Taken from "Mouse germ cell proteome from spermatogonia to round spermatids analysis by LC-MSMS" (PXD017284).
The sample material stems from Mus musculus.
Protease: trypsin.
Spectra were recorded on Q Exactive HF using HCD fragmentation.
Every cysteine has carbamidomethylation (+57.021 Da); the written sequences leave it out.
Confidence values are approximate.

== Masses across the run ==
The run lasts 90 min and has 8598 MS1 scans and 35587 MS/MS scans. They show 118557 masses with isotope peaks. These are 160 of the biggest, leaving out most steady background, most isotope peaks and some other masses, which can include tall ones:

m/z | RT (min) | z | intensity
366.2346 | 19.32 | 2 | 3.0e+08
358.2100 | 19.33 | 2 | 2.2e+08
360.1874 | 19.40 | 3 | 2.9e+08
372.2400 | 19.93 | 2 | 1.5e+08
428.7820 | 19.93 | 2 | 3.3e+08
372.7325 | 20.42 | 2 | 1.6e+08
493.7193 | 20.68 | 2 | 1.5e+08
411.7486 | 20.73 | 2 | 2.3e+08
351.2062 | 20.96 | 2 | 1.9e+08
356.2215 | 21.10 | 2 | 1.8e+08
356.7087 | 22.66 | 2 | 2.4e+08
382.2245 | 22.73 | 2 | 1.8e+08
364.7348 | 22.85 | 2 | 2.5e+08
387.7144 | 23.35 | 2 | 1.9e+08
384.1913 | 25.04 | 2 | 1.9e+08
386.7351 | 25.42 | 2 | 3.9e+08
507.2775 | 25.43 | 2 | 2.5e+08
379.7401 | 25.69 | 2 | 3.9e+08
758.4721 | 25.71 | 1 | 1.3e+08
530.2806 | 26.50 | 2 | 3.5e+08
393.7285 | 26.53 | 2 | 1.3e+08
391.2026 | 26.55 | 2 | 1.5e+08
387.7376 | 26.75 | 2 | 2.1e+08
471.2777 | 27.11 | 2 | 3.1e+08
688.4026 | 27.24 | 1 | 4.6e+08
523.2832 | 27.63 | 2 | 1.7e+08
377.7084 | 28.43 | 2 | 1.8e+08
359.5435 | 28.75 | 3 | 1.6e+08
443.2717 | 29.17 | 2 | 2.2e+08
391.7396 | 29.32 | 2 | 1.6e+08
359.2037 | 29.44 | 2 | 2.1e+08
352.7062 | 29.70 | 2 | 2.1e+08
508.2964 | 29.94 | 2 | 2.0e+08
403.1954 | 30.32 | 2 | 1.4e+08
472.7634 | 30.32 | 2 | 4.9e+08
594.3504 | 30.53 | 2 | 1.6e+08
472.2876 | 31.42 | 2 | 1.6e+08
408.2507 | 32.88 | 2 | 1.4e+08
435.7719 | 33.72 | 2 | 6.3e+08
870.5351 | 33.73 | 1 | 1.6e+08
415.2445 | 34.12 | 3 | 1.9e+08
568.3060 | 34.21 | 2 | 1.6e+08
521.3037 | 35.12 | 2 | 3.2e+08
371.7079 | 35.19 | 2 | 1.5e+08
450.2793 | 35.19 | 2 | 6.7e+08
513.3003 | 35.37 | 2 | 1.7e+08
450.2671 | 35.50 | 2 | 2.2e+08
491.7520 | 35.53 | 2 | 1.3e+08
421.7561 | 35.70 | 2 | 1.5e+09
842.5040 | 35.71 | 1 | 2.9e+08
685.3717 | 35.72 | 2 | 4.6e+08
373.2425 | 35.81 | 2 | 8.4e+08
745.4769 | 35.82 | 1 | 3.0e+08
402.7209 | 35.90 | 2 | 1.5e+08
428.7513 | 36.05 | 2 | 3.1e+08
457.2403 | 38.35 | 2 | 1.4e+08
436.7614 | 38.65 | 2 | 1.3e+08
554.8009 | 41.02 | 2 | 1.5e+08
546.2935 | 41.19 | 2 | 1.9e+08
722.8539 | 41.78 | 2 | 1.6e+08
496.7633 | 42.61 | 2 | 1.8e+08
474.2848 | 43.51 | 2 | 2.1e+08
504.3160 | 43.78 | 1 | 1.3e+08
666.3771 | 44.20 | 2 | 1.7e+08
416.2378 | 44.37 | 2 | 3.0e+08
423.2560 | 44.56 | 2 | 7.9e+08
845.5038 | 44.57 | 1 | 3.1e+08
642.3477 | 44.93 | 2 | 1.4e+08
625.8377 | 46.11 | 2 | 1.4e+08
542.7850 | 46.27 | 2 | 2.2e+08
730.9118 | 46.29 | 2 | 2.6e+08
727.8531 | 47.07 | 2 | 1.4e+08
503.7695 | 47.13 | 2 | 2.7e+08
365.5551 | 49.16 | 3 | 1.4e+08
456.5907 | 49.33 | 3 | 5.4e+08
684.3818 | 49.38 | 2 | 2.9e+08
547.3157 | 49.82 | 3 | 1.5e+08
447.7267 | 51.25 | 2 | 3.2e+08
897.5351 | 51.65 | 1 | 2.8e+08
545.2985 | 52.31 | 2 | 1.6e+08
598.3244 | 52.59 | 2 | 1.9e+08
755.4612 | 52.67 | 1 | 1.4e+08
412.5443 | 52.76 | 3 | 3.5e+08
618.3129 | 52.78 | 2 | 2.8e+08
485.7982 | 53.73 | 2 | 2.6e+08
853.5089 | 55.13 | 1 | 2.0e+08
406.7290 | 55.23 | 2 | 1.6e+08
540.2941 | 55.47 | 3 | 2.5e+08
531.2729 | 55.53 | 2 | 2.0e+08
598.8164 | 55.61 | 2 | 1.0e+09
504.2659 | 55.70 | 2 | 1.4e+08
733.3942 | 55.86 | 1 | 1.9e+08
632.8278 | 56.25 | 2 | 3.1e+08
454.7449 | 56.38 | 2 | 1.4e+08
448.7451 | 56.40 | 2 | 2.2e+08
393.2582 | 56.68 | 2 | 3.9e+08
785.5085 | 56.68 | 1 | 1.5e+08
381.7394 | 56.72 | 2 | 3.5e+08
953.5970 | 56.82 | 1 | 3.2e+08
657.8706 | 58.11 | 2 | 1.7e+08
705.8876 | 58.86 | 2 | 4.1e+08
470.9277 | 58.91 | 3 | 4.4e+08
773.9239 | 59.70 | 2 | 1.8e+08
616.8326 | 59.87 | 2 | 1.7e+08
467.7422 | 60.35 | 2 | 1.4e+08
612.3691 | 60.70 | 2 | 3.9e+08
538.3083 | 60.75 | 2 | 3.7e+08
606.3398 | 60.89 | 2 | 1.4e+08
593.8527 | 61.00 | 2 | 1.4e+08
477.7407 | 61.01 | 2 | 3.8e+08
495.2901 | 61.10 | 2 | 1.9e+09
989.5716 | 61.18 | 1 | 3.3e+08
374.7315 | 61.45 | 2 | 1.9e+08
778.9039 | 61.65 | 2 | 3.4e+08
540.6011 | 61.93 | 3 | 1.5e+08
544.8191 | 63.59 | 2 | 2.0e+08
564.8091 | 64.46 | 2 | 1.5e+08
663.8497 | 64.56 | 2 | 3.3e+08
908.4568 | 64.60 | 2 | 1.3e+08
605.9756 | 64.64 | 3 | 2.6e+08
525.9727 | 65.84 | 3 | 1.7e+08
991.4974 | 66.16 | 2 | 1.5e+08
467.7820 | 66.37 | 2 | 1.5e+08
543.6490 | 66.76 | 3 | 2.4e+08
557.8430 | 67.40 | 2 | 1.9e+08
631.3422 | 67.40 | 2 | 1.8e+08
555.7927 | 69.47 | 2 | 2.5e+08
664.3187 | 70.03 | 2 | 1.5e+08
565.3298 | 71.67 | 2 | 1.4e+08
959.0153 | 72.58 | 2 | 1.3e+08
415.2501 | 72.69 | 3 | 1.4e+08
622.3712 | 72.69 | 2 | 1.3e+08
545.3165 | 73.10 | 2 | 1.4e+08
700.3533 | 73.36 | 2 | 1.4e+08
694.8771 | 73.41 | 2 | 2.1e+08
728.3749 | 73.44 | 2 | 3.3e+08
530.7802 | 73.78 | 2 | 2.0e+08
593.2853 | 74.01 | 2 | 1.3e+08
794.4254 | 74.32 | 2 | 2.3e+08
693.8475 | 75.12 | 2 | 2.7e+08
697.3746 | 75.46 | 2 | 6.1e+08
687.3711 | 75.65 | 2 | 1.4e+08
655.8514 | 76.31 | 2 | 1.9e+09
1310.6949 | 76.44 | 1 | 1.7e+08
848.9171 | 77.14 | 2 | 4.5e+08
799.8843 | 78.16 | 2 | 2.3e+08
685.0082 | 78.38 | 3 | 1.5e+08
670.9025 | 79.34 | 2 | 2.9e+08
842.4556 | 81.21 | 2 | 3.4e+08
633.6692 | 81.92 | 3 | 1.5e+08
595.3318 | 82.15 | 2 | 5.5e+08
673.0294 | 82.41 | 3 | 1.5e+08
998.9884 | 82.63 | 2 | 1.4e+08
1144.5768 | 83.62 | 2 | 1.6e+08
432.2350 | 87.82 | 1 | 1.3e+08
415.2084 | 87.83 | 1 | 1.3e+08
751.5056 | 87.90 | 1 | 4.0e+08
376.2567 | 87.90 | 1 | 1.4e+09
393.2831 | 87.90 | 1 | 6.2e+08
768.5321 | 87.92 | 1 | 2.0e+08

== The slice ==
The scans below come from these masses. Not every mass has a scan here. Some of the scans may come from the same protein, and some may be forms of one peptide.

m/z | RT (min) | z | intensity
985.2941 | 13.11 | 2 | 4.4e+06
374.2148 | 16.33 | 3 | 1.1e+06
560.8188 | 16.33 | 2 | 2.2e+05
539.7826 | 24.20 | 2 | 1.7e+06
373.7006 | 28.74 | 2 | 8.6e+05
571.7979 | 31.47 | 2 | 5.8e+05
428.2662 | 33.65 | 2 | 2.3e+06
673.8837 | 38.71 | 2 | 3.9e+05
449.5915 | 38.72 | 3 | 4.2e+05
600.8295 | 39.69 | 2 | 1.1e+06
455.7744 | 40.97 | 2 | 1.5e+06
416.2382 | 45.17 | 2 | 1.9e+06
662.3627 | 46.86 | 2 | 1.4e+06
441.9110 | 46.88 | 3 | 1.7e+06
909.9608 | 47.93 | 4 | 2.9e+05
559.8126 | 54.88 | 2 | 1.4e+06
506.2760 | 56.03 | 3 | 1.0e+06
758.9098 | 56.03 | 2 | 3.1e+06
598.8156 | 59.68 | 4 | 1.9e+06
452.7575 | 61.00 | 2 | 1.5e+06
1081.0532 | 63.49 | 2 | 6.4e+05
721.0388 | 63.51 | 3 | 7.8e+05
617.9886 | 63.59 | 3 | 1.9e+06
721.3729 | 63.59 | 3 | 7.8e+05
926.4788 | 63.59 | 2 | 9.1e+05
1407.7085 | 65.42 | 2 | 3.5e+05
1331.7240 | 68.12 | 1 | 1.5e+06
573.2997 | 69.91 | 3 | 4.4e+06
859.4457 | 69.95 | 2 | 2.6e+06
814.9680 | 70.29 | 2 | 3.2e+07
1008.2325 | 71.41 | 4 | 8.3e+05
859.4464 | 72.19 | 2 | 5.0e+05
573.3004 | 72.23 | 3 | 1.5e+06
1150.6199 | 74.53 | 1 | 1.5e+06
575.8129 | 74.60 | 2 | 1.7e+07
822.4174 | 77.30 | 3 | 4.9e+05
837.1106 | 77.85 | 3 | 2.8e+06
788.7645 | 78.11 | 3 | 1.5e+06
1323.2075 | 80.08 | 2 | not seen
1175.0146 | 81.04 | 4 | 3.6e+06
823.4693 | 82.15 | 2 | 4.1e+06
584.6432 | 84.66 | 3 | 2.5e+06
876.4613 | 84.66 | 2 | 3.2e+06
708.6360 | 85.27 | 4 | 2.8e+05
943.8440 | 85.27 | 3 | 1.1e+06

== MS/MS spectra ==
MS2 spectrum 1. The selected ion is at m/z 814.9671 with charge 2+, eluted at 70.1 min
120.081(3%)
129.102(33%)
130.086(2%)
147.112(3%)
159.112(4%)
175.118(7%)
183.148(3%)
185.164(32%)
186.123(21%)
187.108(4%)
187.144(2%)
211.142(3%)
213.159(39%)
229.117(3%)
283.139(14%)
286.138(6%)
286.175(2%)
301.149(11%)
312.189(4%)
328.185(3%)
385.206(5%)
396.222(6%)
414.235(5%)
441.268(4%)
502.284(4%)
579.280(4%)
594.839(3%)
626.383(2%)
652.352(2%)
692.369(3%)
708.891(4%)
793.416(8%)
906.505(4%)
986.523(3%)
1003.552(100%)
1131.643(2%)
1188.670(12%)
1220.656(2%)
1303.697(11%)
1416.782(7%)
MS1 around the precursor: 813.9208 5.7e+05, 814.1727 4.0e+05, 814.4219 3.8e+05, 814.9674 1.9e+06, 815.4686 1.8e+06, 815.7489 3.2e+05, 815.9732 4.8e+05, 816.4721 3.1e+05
Matched peaks: none
Possible peptides: none found

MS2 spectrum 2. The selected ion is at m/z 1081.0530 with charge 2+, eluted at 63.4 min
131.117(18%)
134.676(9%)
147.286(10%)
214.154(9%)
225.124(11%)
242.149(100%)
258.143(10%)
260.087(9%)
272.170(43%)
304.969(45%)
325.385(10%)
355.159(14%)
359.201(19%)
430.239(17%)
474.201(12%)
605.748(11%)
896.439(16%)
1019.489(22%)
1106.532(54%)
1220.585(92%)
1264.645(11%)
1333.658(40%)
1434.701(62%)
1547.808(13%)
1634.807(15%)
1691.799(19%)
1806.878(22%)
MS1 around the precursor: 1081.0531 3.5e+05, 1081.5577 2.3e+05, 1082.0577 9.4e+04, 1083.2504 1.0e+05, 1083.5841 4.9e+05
Matched peaks: y2 +PR at 272.17, y3 +S at 359.20, y4 +A at 430.24, y10 at 1019.49, y11 +S at 1106.53, y12 +N at 1220.59, y13 +L at 1333.66, y14 +T at 1434.70, y15 +L at 1547.81, y16 +S at 1634.81, y18 +DG at 1806.88, b2 +LQ at 242.15, b2-NH3 at 225.12, a2 at 214.15, internal GSL at 258.14, internal DGS at 260.09
Possible peptides:
* LQLDGSLTLNSSSSSLQASPR, secure, 99%

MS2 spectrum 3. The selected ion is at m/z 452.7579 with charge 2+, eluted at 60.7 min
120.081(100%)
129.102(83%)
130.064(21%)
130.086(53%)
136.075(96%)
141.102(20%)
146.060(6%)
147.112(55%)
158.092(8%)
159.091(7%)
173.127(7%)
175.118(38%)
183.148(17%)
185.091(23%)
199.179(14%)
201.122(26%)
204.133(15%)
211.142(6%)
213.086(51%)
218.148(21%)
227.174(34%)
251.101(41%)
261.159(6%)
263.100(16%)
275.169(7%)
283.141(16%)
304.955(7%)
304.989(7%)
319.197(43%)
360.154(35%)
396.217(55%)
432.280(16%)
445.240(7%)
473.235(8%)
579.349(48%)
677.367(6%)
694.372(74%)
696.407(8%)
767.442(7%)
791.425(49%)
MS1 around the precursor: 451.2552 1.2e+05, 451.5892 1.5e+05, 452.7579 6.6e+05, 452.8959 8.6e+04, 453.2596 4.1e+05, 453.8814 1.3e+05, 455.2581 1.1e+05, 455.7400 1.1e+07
Matched peaks: y1 +K at 147.11, y2 +A at 218.15, y3 +T at 319.20, y4 +L at 432.28, y5 +F at 579.35, y6 +D at 694.37, y7 +P at 791.43, y7^2 at 396.22, b2 +LP at 211.14, b4 +DF at 473.24, y1-H2O at 129.10, y1-NH3 at 130.09, y2-NH3 at 201.12, a2 at 183.15, a4 at 445.24, internal PD-CO at 185.09, internal PD at 213.09, internal FL at 261.16, internal DF at 263.10, internal PDF at 360.15, immonium F at 120.08
Possible peptides:
* LPDFLTAK, secure, 99%

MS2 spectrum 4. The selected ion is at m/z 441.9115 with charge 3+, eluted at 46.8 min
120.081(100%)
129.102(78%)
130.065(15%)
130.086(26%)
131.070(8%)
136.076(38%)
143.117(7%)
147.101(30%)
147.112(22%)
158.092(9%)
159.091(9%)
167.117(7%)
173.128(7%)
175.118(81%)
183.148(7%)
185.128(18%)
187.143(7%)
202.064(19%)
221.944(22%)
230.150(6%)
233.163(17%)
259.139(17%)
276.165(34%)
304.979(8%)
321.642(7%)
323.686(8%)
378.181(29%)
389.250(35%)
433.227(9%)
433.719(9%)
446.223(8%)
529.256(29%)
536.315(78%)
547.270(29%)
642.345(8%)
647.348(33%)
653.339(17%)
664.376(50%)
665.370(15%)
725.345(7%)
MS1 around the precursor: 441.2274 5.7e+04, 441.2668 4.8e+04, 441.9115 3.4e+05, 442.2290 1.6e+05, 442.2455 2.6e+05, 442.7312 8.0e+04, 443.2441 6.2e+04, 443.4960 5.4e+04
Matched peaks: y1 +R at 175.12, y2 +T at 276.17, y3 +L at 389.25, y4 +F at 536.32, y5 +Q at 664.38, b2 +KT at 230.15, b4 +SE at 446.22, b5 +T at 547.27, y1-NH3 at 158.09, y2-NH3 at 259.14, y5-NH3 at 647.35, y5-H2O^2 at 323.69, b5-H2O at 529.26, b6-H2O at 642.35, immonium F at 120.08
Possible peptides:
* KTSETIQFLTR, secure, 99%

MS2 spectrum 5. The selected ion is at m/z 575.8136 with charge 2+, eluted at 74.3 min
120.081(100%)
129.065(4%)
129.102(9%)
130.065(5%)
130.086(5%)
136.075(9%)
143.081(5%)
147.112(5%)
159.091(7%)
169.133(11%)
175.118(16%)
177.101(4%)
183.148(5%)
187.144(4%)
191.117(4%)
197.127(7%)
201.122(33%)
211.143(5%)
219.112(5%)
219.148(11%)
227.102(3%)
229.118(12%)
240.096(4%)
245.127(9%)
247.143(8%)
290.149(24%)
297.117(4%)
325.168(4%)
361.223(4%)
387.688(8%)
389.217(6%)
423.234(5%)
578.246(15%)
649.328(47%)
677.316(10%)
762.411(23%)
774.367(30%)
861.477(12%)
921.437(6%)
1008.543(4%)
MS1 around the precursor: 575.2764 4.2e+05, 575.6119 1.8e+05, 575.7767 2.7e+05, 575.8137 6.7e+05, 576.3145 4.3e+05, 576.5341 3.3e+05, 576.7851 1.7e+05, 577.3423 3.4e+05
Matched peaks: y1 +R at 175.12, y3 +FT at 423.23, y5 +PE at 649.33, y5^2 at 325.17, y6 +L at 762.41, y7 +V at 861.48, y8 +F at 1008.54, b2 +AA at 143.08, b3 +F at 290.15, b4 +V at 389.22, a4 at 361.22, internal LP-CO at 183.15, internal AF-CO at 191.12, internal LP at 211.14, internal AF at 219.11, internal FV-CO at 219.15, internal PE at 227.10, internal FV at 247.14, immonium F at 120.08
Possible peptides:
* AAFVLPEFTR, secure, 99%

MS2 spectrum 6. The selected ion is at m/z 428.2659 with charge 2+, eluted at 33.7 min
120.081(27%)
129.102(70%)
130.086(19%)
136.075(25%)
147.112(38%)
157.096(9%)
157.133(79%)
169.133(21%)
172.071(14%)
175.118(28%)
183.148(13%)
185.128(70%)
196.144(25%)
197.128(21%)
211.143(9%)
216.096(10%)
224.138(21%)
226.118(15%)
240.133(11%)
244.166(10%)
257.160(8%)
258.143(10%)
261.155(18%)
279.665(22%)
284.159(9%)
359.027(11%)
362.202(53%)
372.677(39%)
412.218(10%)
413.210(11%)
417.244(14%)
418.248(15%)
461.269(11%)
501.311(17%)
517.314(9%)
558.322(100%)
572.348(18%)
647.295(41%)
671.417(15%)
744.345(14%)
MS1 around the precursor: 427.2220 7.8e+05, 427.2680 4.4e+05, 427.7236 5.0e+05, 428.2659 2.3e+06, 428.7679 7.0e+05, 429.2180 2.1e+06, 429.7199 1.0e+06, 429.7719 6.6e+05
Matched peaks: y1 +K at 147.11, y3 +SQ at 362.20, y4 +V at 461.27, y5 +P at 558.32, y5^2 at 279.67, b2 +AL at 185.13, y1-H2O at 129.10, y1-NH3 at 130.09, y2-H2O at 257.16, y2-NH3 at 258.14, a2 at 157.13, internal PV-CO at 169.13, internal IP-CO at 183.15, internal PV at 197.13, internal IP at 211.14, internal SQ at 216.10, internal PVS at 284.16, internal PVSQ at 412.22
Possible peptides:
* ALIPVSQK, secure, 99%

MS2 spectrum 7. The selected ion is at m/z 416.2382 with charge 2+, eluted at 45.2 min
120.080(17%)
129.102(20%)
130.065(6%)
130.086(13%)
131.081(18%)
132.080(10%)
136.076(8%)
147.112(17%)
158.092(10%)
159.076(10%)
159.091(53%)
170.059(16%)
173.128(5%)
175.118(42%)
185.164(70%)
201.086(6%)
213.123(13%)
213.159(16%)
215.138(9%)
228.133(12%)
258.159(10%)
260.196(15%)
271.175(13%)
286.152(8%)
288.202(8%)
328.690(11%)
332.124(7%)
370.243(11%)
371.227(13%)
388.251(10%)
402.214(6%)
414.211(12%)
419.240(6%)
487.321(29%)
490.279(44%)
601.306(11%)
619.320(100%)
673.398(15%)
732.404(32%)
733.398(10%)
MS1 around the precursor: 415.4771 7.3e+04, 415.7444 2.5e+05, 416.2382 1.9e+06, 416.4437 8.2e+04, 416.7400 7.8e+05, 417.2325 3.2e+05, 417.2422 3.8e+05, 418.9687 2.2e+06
Matched peaks: y1 +R at 175.12, y2 +L at 288.20, y3 +M at 419.24, y4 +A at 490.28, y5 +E at 619.32, y6 +L at 732.40, b2 +VL at 213.16, y1-NH3 at 158.09, y2-NH3 at 271.18, y3-NH3 at 402.21, y5-H2O at 601.31, a2 at 185.16, internal EA at 201.09, internal EAM at 332.12
Possible peptides:
* VLEAMLR, secure, 99%

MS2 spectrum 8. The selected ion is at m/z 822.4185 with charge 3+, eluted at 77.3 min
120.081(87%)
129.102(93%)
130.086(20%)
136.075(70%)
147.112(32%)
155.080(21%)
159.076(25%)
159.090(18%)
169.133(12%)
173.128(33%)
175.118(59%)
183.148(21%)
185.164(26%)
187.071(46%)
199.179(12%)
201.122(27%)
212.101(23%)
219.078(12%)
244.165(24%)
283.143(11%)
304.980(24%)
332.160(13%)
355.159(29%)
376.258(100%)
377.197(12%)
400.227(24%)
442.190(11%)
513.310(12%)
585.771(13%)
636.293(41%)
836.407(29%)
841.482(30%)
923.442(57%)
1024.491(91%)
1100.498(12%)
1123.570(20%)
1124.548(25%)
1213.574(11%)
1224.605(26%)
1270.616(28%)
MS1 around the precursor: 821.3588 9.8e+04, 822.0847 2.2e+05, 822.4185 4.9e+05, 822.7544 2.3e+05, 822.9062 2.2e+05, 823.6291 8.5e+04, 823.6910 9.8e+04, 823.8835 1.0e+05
Matched peaks: y1 +R at 175.12, y3 +AM at 377.20, y5 +MQ at 636.29, y7 +SI at 836.41, y8 +S at 923.44, y9 +T at 1024.49, y10 +V at 1123.57, y11 +T at 1224.61, b2 +GE at 187.07, b4-H2O at 355.16, a2 at 159.08, internal SIM at 332.16
Possible peptides:
* GEVSVALKEQQATVTSSIMQAMR selected as M+1, probable, 90%

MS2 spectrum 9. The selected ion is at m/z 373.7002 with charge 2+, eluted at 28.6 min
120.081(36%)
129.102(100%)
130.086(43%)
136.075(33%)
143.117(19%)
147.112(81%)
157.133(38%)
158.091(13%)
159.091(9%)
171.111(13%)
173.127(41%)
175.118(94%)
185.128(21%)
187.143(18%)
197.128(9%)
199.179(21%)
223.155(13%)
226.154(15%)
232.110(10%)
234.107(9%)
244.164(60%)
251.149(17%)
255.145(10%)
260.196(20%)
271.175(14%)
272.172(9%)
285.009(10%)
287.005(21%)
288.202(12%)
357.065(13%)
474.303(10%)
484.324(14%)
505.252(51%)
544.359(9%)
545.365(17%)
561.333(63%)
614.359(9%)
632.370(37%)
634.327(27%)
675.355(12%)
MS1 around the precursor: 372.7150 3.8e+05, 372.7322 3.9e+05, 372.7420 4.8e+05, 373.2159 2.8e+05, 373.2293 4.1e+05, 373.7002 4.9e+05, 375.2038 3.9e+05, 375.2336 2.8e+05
Matched peaks: y1 +R at 175.12, y2 +I at 288.20, y4 +GC at 505.25, y6 +LG at 675.36, b2 +AL at 185.13, y1-NH3 at 158.09, y2-NH3 at 271.18, a2 at 157.13
Possible peptides:
* ALGGCIR, favoured, 80%

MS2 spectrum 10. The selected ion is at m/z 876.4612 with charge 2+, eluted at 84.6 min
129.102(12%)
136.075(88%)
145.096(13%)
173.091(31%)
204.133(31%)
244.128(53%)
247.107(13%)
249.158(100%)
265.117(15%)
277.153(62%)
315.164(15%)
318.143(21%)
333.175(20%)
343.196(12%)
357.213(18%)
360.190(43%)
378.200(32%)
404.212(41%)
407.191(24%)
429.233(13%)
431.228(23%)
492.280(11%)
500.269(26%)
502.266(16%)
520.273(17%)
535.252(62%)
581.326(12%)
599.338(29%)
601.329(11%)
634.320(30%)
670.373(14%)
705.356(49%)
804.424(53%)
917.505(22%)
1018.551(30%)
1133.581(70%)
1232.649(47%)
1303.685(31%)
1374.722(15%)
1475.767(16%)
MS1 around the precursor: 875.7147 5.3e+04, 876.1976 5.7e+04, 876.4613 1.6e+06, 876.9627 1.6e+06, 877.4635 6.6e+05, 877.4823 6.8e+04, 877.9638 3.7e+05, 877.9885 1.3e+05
Matched peaks: y2 +GK at 204.13, y3 +E at 333.18, y4 +A at 404.21, y5 +M at 535.25, y6 +V at 634.32, y7 +A at 705.36, y8 +V at 804.42, y9 +I at 917.51, y10 +T at 1018.55, y11 +D at 1133.58, y12 +V at 1232.65, y13 +A at 1303.69, y14 +A at 1374.72, y15 +T at 1475.77, b2 +LY at 277.15, b3 +T at 378.20, b5 +AA at 520.27, y1-H2O at 129.10, y3-H2O at 315.16, b3-H2O at 360.19, b4-H2O at 431.23, b5-H2O at 502.27, b6-H2O at 601.33, a2 at 249.16, a5 at 492.28, internal TA-CO at 145.10, internal TA at 173.09, internal TAA at 244.13, internal YT-H2O at 247.11, internal YT at 265.12, internal TAAV at 343.20, internal YTAA at 407.19, internal VDTI at 429.23, immonium Y at 136.08
Possible peptides:
* LYTAAVDTIVAVMAEGK, secure, 99%

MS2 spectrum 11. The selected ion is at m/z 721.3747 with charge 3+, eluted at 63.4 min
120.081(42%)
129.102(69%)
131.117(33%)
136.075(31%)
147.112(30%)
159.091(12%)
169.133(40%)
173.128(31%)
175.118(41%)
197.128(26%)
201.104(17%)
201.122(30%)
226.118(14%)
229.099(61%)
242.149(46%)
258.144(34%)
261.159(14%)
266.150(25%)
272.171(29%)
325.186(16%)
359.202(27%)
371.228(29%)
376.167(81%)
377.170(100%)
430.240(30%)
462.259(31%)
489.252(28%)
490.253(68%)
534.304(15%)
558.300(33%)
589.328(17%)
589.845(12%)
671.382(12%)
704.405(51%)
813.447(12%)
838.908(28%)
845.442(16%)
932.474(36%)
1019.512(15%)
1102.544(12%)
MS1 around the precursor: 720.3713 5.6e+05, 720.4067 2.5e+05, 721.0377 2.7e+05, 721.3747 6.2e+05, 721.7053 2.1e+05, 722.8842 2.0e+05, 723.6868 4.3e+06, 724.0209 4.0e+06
Matched peaks: y1 +R at 175.12, y2 +P at 272.17, y3 +S at 359.20, y4 +A at 430.24, y5 +Q at 558.30, y6 +L at 671.38, y8 +SS at 845.44, y9 +S at 932.47, y10 +S at 1019.51, b2 +LQ at 242.15, internal GSL at 258.14
Possible peptides:
* LQLDGSLTLNSSSSSLQASPR selected as M+1, secure, 98%

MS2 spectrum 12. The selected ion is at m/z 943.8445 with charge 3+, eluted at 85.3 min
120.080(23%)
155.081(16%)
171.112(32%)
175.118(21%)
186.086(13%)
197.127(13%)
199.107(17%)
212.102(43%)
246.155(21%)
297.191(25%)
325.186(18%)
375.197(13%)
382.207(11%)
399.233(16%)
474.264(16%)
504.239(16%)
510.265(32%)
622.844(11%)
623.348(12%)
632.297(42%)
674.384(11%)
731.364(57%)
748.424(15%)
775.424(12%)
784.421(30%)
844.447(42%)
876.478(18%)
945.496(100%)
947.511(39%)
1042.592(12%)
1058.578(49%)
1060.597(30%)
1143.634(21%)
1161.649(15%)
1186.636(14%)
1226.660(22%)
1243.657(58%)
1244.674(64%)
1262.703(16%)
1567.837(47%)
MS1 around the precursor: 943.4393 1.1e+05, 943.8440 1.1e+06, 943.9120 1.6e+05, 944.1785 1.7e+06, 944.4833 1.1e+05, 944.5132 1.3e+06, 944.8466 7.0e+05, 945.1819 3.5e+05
Matched peaks: y1 +R at 175.12, y2 +A at 246.16, y3 +E at 375.20, y4 +E at 504.24, y5 +Q at 632.30, y6 +V at 731.36, y7 +L at 844.45, y8 +T at 945.50, y9 +L at 1058.58, y10 +Q at 1186.64, y11 +G at 1243.66, y15 at 1567.84, y15^2 at 784.42, b2 +TP at 199.11, b7 at 748.42, b8 +Q at 876.48, b9 +A at 947.51, b10 +L at 1060.60, b11 +T at 1161.65, b12 +T at 1262.70, b10-H2O at 1042.59, b11-H2O at 1143.63, b12-H2O at 1244.67, a2 at 171.11, internal PG at 155.08, internal GQ at 186.09, internal PGG at 212.10, internal PGGL at 325.19, internal PGGLG at 382.21, internal PGGLGQ at 510.27
Possible peptides:
* TPPPELLQALTTPGGLGQLTLVQEEAR, secure, 99%

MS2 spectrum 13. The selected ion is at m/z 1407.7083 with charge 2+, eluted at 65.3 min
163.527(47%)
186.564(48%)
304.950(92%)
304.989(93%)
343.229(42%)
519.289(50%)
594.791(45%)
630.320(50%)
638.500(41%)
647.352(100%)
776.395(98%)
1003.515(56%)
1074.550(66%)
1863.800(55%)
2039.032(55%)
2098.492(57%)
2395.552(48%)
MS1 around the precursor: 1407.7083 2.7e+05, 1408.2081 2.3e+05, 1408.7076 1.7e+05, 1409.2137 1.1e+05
Matched peaks: y4 at 519.29, y5 +Q at 647.35, y6 +E at 776.40, y8 +QV at 1003.52, y9 +A at 1074.55, b18 at 2039.03, y5-NH3 at 630.32
Possible peptides:
* NPSTNFREPVQQLTQAQVEQMQLK, uncertain, 60%

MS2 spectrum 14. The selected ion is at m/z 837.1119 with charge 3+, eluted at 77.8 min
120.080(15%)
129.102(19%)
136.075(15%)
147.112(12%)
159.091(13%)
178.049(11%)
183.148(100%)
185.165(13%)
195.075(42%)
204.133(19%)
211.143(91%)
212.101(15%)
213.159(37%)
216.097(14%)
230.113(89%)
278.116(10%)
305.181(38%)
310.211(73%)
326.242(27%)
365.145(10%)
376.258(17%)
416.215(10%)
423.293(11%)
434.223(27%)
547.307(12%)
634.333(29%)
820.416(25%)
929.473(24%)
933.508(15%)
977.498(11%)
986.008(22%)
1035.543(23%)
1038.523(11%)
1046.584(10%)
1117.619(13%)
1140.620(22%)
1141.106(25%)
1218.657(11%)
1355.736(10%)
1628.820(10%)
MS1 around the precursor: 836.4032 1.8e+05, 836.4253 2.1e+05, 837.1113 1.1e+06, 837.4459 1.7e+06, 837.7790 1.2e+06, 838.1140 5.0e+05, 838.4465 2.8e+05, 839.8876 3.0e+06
Matched peaks: y1 +K at 147.11, y2 +G at 204.13, y3 +T at 305.18, y4 +E at 434.22, y5 +I at 547.31, y6 +S at 634.33, y7 +W at 820.42, y8 +L at 933.51, y9 +L at 1046.58, y10 +A at 1117.62, y11 +T at 1218.66, y12 +H at 1355.74, y15 +SAD at 1628.82, y18^2 +GTA at 929.47, y19^2 +L at 986.01, y20^2 +V at 1035.54, y22^2 +PI at 1140.62, b2 +TQ at 230.11, y1-H2O at 129.10, y4-H2O at 416.22, y19-NH3^2 at 977.50, b2-H2O at 212.10, internal PI-CO at 183.15, internal IV-CO at 185.17, internal PI at 211.14, internal IV at 213.16, internal PIV at 310.21, internal IVL at 326.24, internal PIVL at 423.29, immonium W at 159.09
Possible peptides:
* TQPIVLGTASADHTALLWSIETGK, secure, 99%

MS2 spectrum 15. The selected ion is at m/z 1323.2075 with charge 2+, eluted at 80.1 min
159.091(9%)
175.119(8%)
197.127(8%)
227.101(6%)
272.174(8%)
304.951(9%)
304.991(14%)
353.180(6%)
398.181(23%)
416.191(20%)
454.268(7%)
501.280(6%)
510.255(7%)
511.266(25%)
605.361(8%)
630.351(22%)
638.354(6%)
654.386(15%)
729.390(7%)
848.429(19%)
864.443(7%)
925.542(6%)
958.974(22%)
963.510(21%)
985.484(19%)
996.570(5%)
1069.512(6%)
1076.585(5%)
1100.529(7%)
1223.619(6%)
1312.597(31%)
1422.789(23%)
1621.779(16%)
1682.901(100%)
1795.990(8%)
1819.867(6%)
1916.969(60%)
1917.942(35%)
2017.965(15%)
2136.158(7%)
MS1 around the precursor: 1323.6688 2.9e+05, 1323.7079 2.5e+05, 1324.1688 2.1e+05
Matched peaks: y1 +R at 175.12, y2 +P at 272.17, y6 at 654.39, y9 +TGL at 925.54, y10 +A at 996.57, y14 at 1422.79, y16 +PY at 1682.90, y17 +L at 1795.99, y21 at 2136.16, b2 +VP at 197.13, b5 +EPS at 510.26, b10 at 963.51, b12 +PY at 1223.62, internal PSPA at 353.18
Possible peptides:
* VPEPSPATALPYPSLEATGLPSVVPR, probable, 90%

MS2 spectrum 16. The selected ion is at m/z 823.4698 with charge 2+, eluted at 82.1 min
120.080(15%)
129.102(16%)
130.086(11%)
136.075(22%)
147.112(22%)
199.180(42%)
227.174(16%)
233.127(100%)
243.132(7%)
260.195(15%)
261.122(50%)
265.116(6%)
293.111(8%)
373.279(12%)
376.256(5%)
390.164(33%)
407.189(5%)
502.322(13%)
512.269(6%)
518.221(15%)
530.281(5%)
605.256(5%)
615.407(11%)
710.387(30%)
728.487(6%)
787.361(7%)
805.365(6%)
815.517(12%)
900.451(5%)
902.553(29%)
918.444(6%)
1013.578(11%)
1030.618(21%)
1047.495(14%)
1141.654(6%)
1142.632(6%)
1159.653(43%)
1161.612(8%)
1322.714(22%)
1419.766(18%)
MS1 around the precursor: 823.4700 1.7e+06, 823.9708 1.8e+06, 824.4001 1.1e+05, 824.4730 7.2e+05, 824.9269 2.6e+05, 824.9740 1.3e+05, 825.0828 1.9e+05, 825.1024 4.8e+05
Matched peaks: y1 +K at 147.11, y2 +I at 260.20, y3 +L at 373.28, y4 +E at 502.32, y5 +L at 615.41, y6 +L at 728.49, y7 +S at 815.52, y8 +S at 902.55, y9 +Q at 1030.62, y10 +E at 1159.65, y11 +Y at 1322.71, y12 +P at 1419.77, y12^2 at 710.39, b2 +LL at 227.17, b8 at 918.44, y1-H2O at 129.10, y1-NH3 at 130.09, y9-NH3 at 1013.58, y10-NH3 at 1142.63, b8-H2O at 900.45, a2 at 199.18, internal PY-CO at 233.13, internal LE at 243.13, internal PY at 261.12, internal YE-CO at 265.12, internal YE at 293.11, internal PYE at 390.16, internal PYEQ at 518.22, internal PYEQS at 605.26, immonium Y at 136.08
Possible peptides:
* LLPYEQSSLLELIK, secure, 99%

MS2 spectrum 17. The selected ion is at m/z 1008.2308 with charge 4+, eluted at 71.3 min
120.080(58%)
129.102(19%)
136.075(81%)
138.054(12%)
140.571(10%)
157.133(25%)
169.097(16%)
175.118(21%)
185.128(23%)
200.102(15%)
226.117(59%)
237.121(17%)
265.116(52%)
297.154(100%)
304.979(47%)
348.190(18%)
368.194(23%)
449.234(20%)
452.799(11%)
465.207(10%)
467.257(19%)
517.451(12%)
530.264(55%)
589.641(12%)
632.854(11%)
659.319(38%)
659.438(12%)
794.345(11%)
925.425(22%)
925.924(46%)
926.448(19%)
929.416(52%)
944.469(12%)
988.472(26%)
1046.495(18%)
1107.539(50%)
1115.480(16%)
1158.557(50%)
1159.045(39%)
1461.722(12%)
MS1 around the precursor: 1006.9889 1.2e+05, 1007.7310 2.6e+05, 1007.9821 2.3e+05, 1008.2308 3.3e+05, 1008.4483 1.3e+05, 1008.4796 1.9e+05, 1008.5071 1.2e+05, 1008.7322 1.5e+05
Matched peaks: y1 +R at 175.12, y5 at 530.26, y8 +HFD at 929.42, y8^2 at 465.21, y10 +AD at 1115.48, y17^2 at 925.43, y22^2 at 1158.56, b2 +AI at 185.13, b3 +Y at 348.19, b4 +T at 449.23, b9 at 944.47, b10 +Y at 1107.54, a2 at 157.13, internal PA at 169.10, internal AQ at 200.10, internal PQ at 226.12, internal YT-CO at 237.12, internal YT at 265.12, internal PAQ at 297.15, internal PQAGL at 467.26, immonium F at 120.08, immonium Y at 136.08, y17^2 13C at 925.92
Possible peptides:
* AIYTPAQAQYPMTGFAPQAGLPSHSVQVADHFDGNSPR selected as M+3, favoured, 75%
* AIYTPAQAQYPMTGFAPQAGLPSHSVQ(+0.98)VADHFDGNSPR selected as M+2, outside chance, 15%
Either deamidation, or the instrument picked a heavier isotope.

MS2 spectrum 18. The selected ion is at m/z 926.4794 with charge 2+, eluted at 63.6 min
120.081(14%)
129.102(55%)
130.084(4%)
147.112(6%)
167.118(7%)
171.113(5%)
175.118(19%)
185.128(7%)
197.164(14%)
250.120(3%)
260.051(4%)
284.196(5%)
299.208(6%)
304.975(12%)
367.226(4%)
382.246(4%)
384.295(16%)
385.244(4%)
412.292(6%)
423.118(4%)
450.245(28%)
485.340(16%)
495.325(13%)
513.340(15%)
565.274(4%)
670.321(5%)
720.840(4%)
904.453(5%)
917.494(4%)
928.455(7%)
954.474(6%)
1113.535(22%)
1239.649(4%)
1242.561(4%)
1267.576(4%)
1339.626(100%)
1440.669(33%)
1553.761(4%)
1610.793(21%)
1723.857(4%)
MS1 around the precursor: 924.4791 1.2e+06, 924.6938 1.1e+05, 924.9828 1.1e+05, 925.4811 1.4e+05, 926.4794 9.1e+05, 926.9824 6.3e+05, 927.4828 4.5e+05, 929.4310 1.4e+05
Matched peaks: y1 +R at 175.12, y3 +QF at 450.25, y4 +D at 565.27, y7 +SYL at 928.46, y9 +GQ at 1113.54, y10 +E at 1242.56, y11 +P at 1339.63, y11^2 at 670.32, y12 +T at 1440.67, y12^2 at 720.84, y13 +I at 1553.76, y14 +G at 1610.79, y15 +L at 1723.86, b3 +KLG at 299.21, b4 +I at 412.29, b5 +T at 513.34, b5-H2O at 495.33, a4 at 384.30, internal LG at 171.11, internal LGI at 284.20, internal LGIT at 385.24, immonium F at 120.08
Possible peptides:
* KLGITPEGQSYLDQFR, secure, 99%

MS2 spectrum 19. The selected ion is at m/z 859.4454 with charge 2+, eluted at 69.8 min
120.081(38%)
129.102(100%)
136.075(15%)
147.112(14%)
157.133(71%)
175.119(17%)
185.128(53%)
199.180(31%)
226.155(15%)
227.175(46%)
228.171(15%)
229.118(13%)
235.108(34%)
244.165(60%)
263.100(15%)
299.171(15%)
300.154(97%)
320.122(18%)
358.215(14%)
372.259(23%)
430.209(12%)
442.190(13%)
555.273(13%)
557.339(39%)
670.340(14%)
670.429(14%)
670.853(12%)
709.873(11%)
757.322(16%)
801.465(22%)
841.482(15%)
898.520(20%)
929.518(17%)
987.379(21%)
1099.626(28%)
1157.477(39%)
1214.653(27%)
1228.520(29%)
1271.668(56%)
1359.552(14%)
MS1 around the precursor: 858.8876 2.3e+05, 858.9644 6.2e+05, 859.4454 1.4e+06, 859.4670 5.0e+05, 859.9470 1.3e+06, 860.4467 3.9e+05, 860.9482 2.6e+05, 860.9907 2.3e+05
Matched peaks: y1 +K at 147.11, y2 +P at 244.17, y3 +K at 372.26, y5 +GQ at 557.34, y6 +L at 670.43, y7 +M at 801.47, y8 +Q at 929.52, y10 +GL at 1099.63, y11 +N(+0.98) at 1214.65, y12 +G at 1271.67, y13^2 +F at 709.87, b2 +AL at 185.13, b3 +D at 300.15, y1-H2O at 129.10, y2-H2O at 226.16, a2 at 157.13, internal LD at 229.12, internal DF-CO at 235.11, internal DF at 263.10, internal GLQ at 299.17, internal DFG at 320.12, internal GLQM at 430.21, immonium F at 120.08
Possible peptides:
* ALDFGN(+0.98)GLQMLGQKPK, secure, 99%

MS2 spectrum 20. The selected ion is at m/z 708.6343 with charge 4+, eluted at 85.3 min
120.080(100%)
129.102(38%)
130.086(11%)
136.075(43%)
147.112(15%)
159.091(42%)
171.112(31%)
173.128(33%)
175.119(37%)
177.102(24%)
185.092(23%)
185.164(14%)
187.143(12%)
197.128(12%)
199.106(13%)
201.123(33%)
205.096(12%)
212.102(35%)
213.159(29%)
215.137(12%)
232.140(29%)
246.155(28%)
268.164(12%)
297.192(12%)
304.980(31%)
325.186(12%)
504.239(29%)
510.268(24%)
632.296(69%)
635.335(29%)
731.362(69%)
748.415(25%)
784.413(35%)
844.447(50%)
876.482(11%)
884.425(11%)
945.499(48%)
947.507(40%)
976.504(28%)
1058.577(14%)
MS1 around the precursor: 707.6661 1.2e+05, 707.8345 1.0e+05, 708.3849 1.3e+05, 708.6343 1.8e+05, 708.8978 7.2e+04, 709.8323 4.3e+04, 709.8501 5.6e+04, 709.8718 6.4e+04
Matched peaks: y1 +R at 175.12, y2 +A at 246.16, y4 +EE at 504.24, y5 +Q at 632.30, y6 +V at 731.36, y7 +L at 844.45, y8 +T at 945.50, y9 +L at 1058.58, y15^2 at 784.41, b2 +TP at 199.11, b6 at 635.34, b7 +L at 748.42, b8 +Q at 876.48, b9 +A at 947.51, a2 at 171.11, a3 at 268.16, internal LV-CO at 185.16, internal LT-CO at 187.14, internal LT-H2O at 197.13, internal PGG at 212.10, internal LV at 213.16, internal LT at 215.14, internal PGGL at 325.19, internal PGGLGQ at 510.27
Possible peptides:
* TPPPELLQALTTPGGLGQLTLVQEEAR selected as M+2, secure, 98%

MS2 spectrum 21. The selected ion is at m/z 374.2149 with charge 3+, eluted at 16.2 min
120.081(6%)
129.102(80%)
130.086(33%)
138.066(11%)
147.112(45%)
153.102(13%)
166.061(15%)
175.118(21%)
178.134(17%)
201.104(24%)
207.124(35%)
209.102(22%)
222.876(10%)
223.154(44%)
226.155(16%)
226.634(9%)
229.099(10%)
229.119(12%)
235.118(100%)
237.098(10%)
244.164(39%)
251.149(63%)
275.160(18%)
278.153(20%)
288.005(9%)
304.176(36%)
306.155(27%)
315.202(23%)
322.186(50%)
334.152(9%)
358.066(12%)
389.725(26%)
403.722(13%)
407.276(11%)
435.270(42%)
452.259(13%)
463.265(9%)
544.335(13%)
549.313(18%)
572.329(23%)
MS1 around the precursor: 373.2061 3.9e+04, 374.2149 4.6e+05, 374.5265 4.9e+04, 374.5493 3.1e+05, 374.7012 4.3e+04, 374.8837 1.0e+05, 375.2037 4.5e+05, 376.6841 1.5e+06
Matched peaks: y1 +K at 147.11, y2 +P at 244.16, y3 +A at 315.20, y4 +H at 452.26, y4^2 at 226.63, y5 +P at 549.31, y5^2 at 275.16, b2 +HL at 251.15, b3 +A at 322.19, b4 +L at 435.27, b5 +H at 572.33, b7^2 +PH at 403.72, y1-H2O at 129.10, y1-NH3 at 130.09, y2-H2O at 226.16, b3-H2O at 304.18, a2 at 223.15, a4 at 407.28, a5 at 544.34, internal HP-CO at 207.12, internal HA at 209.10, internal HP at 235.12, internal PHA at 306.16
Possible peptides:
* HLALHPHAPK, secure, 99%

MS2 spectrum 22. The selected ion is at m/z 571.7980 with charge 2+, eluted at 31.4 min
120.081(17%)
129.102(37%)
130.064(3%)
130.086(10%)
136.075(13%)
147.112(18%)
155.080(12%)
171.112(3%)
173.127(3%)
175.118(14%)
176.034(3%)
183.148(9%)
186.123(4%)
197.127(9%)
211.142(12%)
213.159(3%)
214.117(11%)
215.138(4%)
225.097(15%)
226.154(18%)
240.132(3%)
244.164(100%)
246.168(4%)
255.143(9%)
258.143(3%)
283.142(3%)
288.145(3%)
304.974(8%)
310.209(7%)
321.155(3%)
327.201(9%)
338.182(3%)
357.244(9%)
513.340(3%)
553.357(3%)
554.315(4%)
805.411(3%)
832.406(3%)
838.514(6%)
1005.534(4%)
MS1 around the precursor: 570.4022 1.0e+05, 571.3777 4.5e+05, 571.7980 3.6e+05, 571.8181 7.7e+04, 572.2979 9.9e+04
Matched peaks: y1 +K at 147.11, y7 at 805.41, y9 +SI at 1005.53, b2 +HS at 225.10, b3 +I at 338.18, y1-H2O at 129.10, y1-NH3 at 130.09, y2-NH3 at 258.14
Possible peptides:
* HSIVGWTSQK, probable, 90%

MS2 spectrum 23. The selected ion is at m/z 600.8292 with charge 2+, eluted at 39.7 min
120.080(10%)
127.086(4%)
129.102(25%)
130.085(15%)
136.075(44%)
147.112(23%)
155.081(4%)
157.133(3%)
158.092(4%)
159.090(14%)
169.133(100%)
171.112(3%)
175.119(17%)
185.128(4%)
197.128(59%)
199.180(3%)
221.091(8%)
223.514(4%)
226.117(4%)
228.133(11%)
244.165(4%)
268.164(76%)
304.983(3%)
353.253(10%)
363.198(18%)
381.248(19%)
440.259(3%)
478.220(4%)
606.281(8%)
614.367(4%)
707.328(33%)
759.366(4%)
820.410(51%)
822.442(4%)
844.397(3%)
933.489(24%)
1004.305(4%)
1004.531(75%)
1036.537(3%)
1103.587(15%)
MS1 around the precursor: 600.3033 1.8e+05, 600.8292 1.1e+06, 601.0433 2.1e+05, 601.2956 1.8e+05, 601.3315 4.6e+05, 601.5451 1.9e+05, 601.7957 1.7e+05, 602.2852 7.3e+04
Matched peaks: y1 +R at 175.12, y3 +TS at 363.20, y4 +D at 478.22, y5 +Q at 606.28, y6 +T at 707.33, y7 +L at 820.41, y8 +I at 933.49, y9 +A at 1004.53, b2 +PV at 197.13, b3 +A at 268.16, b4 +I at 381.25, y1-NH3 at 158.09, a2 at 169.13, a4 at 353.25, internal AI-CO at 157.13, internal VA at 171.11, internal AI at 185.13
Possible peptides:
* PVAILTQDTSR, secure, 99%

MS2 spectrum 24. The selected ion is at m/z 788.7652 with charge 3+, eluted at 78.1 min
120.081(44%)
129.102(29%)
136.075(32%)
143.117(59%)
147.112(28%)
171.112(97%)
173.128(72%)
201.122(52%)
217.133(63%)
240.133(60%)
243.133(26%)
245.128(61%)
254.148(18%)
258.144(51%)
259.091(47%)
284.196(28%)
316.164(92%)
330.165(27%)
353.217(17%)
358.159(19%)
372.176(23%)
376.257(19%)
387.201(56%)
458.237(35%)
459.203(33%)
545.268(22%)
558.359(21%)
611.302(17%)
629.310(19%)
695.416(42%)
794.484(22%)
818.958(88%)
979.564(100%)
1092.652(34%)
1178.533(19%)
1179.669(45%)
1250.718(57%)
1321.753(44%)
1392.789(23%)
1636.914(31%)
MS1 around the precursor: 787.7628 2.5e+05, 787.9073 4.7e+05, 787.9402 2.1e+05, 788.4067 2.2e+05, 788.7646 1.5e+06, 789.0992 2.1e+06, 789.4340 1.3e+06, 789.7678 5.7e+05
Matched peaks: y1 +K at 147.11, y5 at 558.36, y6 +H at 695.42, y7 +V at 794.48, y9 +GQ at 979.56, y10 +I at 1092.65, y11 +S at 1179.67, y12 +A at 1250.72, y13 +A at 1321.75, y14 +A at 1392.79, y16 +PF at 1636.91, y16^2 at 818.96, b2 +VA at 171.11, b3 +S at 258.14, b6 +LEE at 629.31, y1-H2O at 129.10, b3-H2O at 240.13, b4-H2O at 353.22, b6-H2O at 611.30, a2 at 143.12, internal SL-CO at 173.13, internal SL at 201.12, internal PF-CO at 217.13, internal LE at 243.13, internal PF at 245.13, internal EE at 259.09, internal GLL at 284.20, internal PFA at 316.16, internal SLE at 330.17, internal EEV at 358.16, internal LEE at 372.18, internal PFAA at 387.20, internal PFAAA at 458.24, internal PFAAAS at 545.27, immonium F at 120.08
Possible peptides:
* VASLEEVPFAAASIGQVHQGLLK, secure, 99%

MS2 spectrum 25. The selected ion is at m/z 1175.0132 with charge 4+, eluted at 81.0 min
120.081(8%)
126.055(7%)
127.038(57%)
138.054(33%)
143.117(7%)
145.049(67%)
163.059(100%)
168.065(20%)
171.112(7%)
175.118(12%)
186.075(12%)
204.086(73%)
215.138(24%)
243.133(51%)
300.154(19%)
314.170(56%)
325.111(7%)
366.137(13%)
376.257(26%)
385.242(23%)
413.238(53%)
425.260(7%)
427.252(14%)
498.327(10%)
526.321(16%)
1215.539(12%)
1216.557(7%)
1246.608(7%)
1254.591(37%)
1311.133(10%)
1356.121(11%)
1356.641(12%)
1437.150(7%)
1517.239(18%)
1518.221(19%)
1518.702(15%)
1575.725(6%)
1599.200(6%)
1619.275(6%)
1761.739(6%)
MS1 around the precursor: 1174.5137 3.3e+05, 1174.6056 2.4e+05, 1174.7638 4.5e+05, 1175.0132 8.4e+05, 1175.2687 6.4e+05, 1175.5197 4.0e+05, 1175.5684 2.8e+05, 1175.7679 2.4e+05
Matched peaks: none
Possible peptides: none found

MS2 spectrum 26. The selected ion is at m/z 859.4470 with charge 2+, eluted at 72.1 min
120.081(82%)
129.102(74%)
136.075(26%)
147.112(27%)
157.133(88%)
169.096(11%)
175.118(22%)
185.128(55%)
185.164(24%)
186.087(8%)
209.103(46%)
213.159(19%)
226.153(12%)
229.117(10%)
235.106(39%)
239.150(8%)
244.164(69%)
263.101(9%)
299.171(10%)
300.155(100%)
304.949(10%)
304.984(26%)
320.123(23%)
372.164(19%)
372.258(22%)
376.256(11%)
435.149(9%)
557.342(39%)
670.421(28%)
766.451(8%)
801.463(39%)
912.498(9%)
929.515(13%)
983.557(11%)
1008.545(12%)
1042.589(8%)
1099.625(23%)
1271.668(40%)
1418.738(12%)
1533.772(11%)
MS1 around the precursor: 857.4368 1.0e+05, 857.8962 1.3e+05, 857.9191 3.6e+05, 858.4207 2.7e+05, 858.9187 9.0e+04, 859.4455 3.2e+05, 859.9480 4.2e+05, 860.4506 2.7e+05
Same precursor as scan 19, but 2 min later. Shared peaks include that scan's y2, y3, y5, y6, y7, y8, y10 and y12.
Matched peaks: y1 +K at 147.11, y2 +P at 244.16, y3 +K at 372.26, y5 +GQ at 557.34, y6 +L at 670.42, y7 +M at 801.46, y8 +Q at 929.52, y9 +L at 1042.59, y10 +G at 1099.63, y12 +GN(+0.98) at 1271.67, y13 +F at 1418.74, y14 +D at 1533.77, b2 +AL at 185.13, b3 +D at 300.16, y1-H2O at 129.10, y2-H2O at 226.15, y8-NH3 at 912.50, a2 at 157.13, internal GQ at 186.09, internal LD at 229.12, internal DF-CO at 235.11, internal DF at 263.10, internal GLQ at 299.17, internal DFG at 320.12, internal DFGN(+0.98) at 435.15, immonium F at 120.08
Possible peptides:
* ALDFGN(+0.98)GLQMLGQKPK, probable, 95%

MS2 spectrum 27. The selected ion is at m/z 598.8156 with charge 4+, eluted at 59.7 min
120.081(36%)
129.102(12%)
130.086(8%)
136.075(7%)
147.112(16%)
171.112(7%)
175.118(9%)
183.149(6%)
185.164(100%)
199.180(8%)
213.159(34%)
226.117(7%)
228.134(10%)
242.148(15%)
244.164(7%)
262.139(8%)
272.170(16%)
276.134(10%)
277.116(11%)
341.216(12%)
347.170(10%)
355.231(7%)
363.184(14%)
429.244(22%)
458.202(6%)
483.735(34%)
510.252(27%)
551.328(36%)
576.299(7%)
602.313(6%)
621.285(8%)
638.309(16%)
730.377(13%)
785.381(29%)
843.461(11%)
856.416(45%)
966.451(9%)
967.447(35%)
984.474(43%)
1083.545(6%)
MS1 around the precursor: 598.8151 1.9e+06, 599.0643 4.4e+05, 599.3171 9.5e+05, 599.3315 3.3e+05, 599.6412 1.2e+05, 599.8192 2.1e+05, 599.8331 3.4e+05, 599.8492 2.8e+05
Matched peaks: none
Possible peptides: unidentified

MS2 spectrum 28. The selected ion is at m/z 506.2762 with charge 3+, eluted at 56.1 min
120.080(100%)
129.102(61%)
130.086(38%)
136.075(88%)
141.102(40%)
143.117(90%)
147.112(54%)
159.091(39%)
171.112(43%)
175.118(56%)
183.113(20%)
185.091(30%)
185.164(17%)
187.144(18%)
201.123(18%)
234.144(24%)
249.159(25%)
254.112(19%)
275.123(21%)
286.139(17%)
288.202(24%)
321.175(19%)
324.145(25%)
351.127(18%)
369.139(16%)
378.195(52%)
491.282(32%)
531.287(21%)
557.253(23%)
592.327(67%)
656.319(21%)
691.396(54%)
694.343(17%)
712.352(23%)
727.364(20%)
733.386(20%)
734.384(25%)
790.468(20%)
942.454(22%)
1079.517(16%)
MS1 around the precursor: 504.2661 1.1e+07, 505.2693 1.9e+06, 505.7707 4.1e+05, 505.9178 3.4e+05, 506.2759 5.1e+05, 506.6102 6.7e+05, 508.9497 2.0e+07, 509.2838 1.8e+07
Matched peaks: y1 +K at 147.11, y2 +S at 234.14, y3 +S at 321.18, y4 +G at 378.20, y5 +L at 491.28, y6 +T at 592.33, y7 +V at 691.40, y8 +V at 790.47, b2 +AV at 171.11, b3 +D at 286.14, b6 +PSS at 557.25, b7 +V at 656.32, b8 +A at 727.36, y1-H2O at 129.10, y1-NH3 at 130.09, a2 at 143.12, internal VT-H2O at 183.11, internal PS at 185.09, internal VT at 201.12
Possible peptides:
* AVDPSSVAVVTLGSSK, secure, 99%

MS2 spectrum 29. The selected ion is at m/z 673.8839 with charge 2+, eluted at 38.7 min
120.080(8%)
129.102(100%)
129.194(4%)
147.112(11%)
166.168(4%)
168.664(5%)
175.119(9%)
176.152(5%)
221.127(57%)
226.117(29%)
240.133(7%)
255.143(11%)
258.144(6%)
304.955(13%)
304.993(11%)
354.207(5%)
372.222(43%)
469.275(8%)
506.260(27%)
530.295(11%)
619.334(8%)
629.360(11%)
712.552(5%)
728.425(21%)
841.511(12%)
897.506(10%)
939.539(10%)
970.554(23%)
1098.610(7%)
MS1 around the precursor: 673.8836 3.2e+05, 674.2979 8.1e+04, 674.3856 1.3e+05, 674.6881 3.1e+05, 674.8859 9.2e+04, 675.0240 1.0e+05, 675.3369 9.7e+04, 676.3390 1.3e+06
Matched peaks: y1 +K at 147.11, y3 +PQ at 372.22, y5 +GT at 530.30, y6 +V at 629.36, y7 +V at 728.43, y8 +I at 841.51, y9 +E at 970.55, b4 at 506.26, b5 +I at 619.33, y1-H2O at 129.10, y2-NH3 at 258.14, a2 at 221.13, internal PQ at 226.12, immonium F at 120.08
Possible peptides:
* TFKEIVVGTPQK, secure, 99%

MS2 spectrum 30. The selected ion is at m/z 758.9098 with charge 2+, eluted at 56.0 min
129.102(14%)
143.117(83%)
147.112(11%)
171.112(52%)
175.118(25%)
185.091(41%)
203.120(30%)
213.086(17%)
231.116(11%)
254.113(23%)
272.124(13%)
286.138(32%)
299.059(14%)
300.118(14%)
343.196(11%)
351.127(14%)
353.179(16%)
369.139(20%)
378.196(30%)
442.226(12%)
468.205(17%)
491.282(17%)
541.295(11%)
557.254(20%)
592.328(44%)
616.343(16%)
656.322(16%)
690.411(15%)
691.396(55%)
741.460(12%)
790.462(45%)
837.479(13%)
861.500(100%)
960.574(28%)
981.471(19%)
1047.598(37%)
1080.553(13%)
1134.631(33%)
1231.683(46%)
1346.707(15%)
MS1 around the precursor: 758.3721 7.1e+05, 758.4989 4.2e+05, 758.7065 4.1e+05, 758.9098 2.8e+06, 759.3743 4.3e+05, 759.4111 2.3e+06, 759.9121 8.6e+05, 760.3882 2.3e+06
Same neutral mass as scan 28, in a different charge state and at about the same time. Shared peaks include scan 28's b6, b7, y1, y4, y5, y6, y7 and y8.
Matched peaks: y1 +K at 147.11, y4 +GSS at 378.20, y5 +L at 491.28, y6 +T at 592.33, y7 +V at 691.40, y8 +V at 790.46, y9 +A at 861.50, y10 +V at 960.57, y11 +S at 1047.60, y12 +S at 1134.63, y13 +P at 1231.68, y13^2 at 616.34, y14 +D at 1346.71, b2 +AV at 171.11, b3 +D at 286.14, b6 +PSS at 557.25, b7 +V at 656.32, y1-H2O at 129.10, a2 at 143.12, internal PS at 185.09, internal DP at 213.09, internal PSS-H2O at 254.11, internal PSS at 272.12, internal DPS at 300.12, internal PSSVA at 442.23, internal PSSVAV at 541.30
Possible peptides:
* AVDPSSVAVVTLGSSK, secure, 99%

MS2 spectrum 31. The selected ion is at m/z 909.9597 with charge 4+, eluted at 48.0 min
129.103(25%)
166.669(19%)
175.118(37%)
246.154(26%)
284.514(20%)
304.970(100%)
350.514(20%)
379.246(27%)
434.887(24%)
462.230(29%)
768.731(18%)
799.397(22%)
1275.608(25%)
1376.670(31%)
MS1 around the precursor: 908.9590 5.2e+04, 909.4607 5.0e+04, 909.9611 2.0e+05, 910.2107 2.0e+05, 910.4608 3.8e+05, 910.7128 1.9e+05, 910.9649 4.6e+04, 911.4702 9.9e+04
Matched peaks: y1 +R at 175.12, y2 +A at 246.15, y4 +SE at 462.23, y7 +SHL at 799.40, y11 at 1275.61, y12 +T at 1376.67, b3 +KLH at 379.25
Possible peptides:
* KLHGLQTVSVHEASGTTAISATATGYQQSHLSEAR, uncertain, 60%

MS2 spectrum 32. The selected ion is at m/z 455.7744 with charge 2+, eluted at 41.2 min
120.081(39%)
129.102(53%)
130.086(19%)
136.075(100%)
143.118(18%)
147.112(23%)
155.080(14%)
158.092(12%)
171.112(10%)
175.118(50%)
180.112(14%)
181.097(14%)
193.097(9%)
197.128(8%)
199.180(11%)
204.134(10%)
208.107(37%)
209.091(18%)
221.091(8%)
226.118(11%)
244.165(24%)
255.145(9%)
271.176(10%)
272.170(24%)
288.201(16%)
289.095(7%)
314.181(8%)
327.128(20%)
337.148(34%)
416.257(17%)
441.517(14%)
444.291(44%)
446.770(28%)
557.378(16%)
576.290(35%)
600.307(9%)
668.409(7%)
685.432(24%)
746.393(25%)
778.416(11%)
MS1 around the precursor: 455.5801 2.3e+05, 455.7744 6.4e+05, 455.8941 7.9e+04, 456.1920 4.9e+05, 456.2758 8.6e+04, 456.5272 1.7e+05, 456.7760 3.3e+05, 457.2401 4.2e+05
Matched peaks: y1 +R at 175.12, y2 +L at 288.20, y4 +GV at 444.29, y5 +L at 557.38, y6 +Q at 685.43, b2 +QP at 226.12, y1-NH3 at 158.09, y2-NH3 at 271.18, y6-NH3 at 668.41, b2-H2O at 208.11, b2-NH3 at 209.09, b3-NH3 at 337.15, parent-H2O^2 at 446.77
Possible peptides:
* QPQLGVLR, secure, 99%

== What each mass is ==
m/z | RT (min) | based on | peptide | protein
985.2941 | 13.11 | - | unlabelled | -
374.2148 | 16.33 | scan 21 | HLALHPHAPK | Tti1
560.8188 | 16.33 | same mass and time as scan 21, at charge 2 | HLALHPHAPK | Tti1
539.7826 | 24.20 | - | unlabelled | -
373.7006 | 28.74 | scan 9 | ALGGCIR (uncertain) | -
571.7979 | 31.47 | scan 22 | HSIVGWTSQK | Dtl
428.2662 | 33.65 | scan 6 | ALIPVSQK | Dtl
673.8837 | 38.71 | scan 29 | TFKEIVVGTPQK | Nup210
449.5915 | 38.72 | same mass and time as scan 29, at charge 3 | TFKEIVVGTPQK | Nup210
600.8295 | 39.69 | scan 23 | PVAILTQDTSR | Nup210
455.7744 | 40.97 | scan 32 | QPQLGVLR | Dtl
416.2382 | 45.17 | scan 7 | VLEAMLR | Tti1
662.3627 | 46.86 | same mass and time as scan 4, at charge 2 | KTSETIQFLTR | Eef1akmt1
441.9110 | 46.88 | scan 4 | KTSETIQFLTR | Eef1akmt1
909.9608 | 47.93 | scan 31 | KLHGLQTVSVHEASGTTAISATATGYQQSHLSEAR (uncertain) | Nup210, if the peptide is right
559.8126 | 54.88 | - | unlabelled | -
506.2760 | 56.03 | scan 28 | AVDPSSVAVVTLGSSK | Nup210
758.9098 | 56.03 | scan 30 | AVDPSSVAVVTLGSSK | Nup210
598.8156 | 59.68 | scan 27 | unlabelled | -
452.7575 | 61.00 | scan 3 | LPDFLTAK | Api5
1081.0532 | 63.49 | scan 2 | LQLDGSLTLNSSSSSLQASPR | Edc4
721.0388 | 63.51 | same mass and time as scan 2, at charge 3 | LQLDGSLTLNSSSSSLQASPR | Edc4
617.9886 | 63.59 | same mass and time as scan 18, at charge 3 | KLGITPEGQSYLDQFR | Washc4
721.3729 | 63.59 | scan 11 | LQLDGSLTLNSSSSSLQASPR selected as M+1 | Edc4
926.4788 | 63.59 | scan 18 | KLGITPEGQSYLDQFR | Washc4
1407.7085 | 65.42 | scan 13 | NPSTNFREPVQQLTQAQVEQMQLK (uncertain) | Srm, if the peptide is right
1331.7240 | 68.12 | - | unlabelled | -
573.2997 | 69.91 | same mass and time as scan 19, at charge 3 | ALDFGN(+0.98)GLQMLGQKPK | Acsl3
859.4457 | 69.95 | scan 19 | ALDFGN(+0.98)GLQMLGQKPK | Acsl3
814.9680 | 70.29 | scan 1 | unlabelled | -
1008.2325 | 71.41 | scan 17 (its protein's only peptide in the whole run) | AIYTPAQAQYPMTGFAPQAGLPSHSVQVADHFDGNSPR selected as M+3 (uncertain) | Aak1 (rests on one peptide)
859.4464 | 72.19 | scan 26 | ALDFGN(+0.98)GLQMLGQKPK | Acsl3
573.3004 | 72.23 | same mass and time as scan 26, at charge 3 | ALDFGN(+0.98)GLQMLGQKPK | Acsl3
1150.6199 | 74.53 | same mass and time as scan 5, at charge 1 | AAFVLPEFTR | Srm
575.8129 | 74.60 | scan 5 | AAFVLPEFTR | Srm
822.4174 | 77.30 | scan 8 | GEVSVALKEQQATVTSSIMQAMR selected as M+1 | Edc4
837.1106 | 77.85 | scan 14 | TQPIVLGTASADHTALLWSIETGK | Wdr37
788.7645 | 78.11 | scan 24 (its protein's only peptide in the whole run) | VASLEEVPFAAASIGQVHQGLLK | Coq8b (rests on one peptide)
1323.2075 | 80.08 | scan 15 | VPEPSPATALPYPSLEATGLPSVVPR | Vps37b
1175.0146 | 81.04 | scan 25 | unlabelled | -
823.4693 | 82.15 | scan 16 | LLPYEQSSLLELIK | Washc4
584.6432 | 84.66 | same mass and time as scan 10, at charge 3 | LYTAAVDTIVAVMAEGK | Mcts2
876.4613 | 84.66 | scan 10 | LYTAAVDTIVAVMAEGK | Mcts2
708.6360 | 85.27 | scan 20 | TPPPELLQALTTPGGLGQLTLVQEEAR selected as M+2 | Htt
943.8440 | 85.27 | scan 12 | TPPPELLQALTTPGGLGQLTLVQEEAR | Htt

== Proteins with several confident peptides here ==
- Scans 2, 8 and 11: 2 peptides of Enhancer of mRNA-decapping protein 4 (Edc4, Q3UJB9). These scans cover residues 662-682 and 1230-1252 of its 1406 residues.
- Scans 6, 22 and 32: 3 peptides of Denticleless protein homolog (Dtl, Q3TLR7). These scans cover residues 9-16, 402-411 and 529-536 of its 729 residues.
- Scans 7 and 21: 2 peptides of TELO2-interacting protein 1 homolog (Tti1, Q91V83). These scans cover residues 707-723 of its 1085 residues.
- Scans 16 and 18: 2 peptides of WASH complex subunit 4 (Washc4, Q3UMB9). These scans cover residues 68-81 and 898-913 of its 1173 residues.
- Scans 23, 28, 29 and 30: 3 peptides of Nuclear pore membrane glycoprotein 210 (Nup210, Q9QY81). These scans cover residues 299-309, 645-660 and 1545-1556 of its 1886 residues. Scan 31 may belong here too.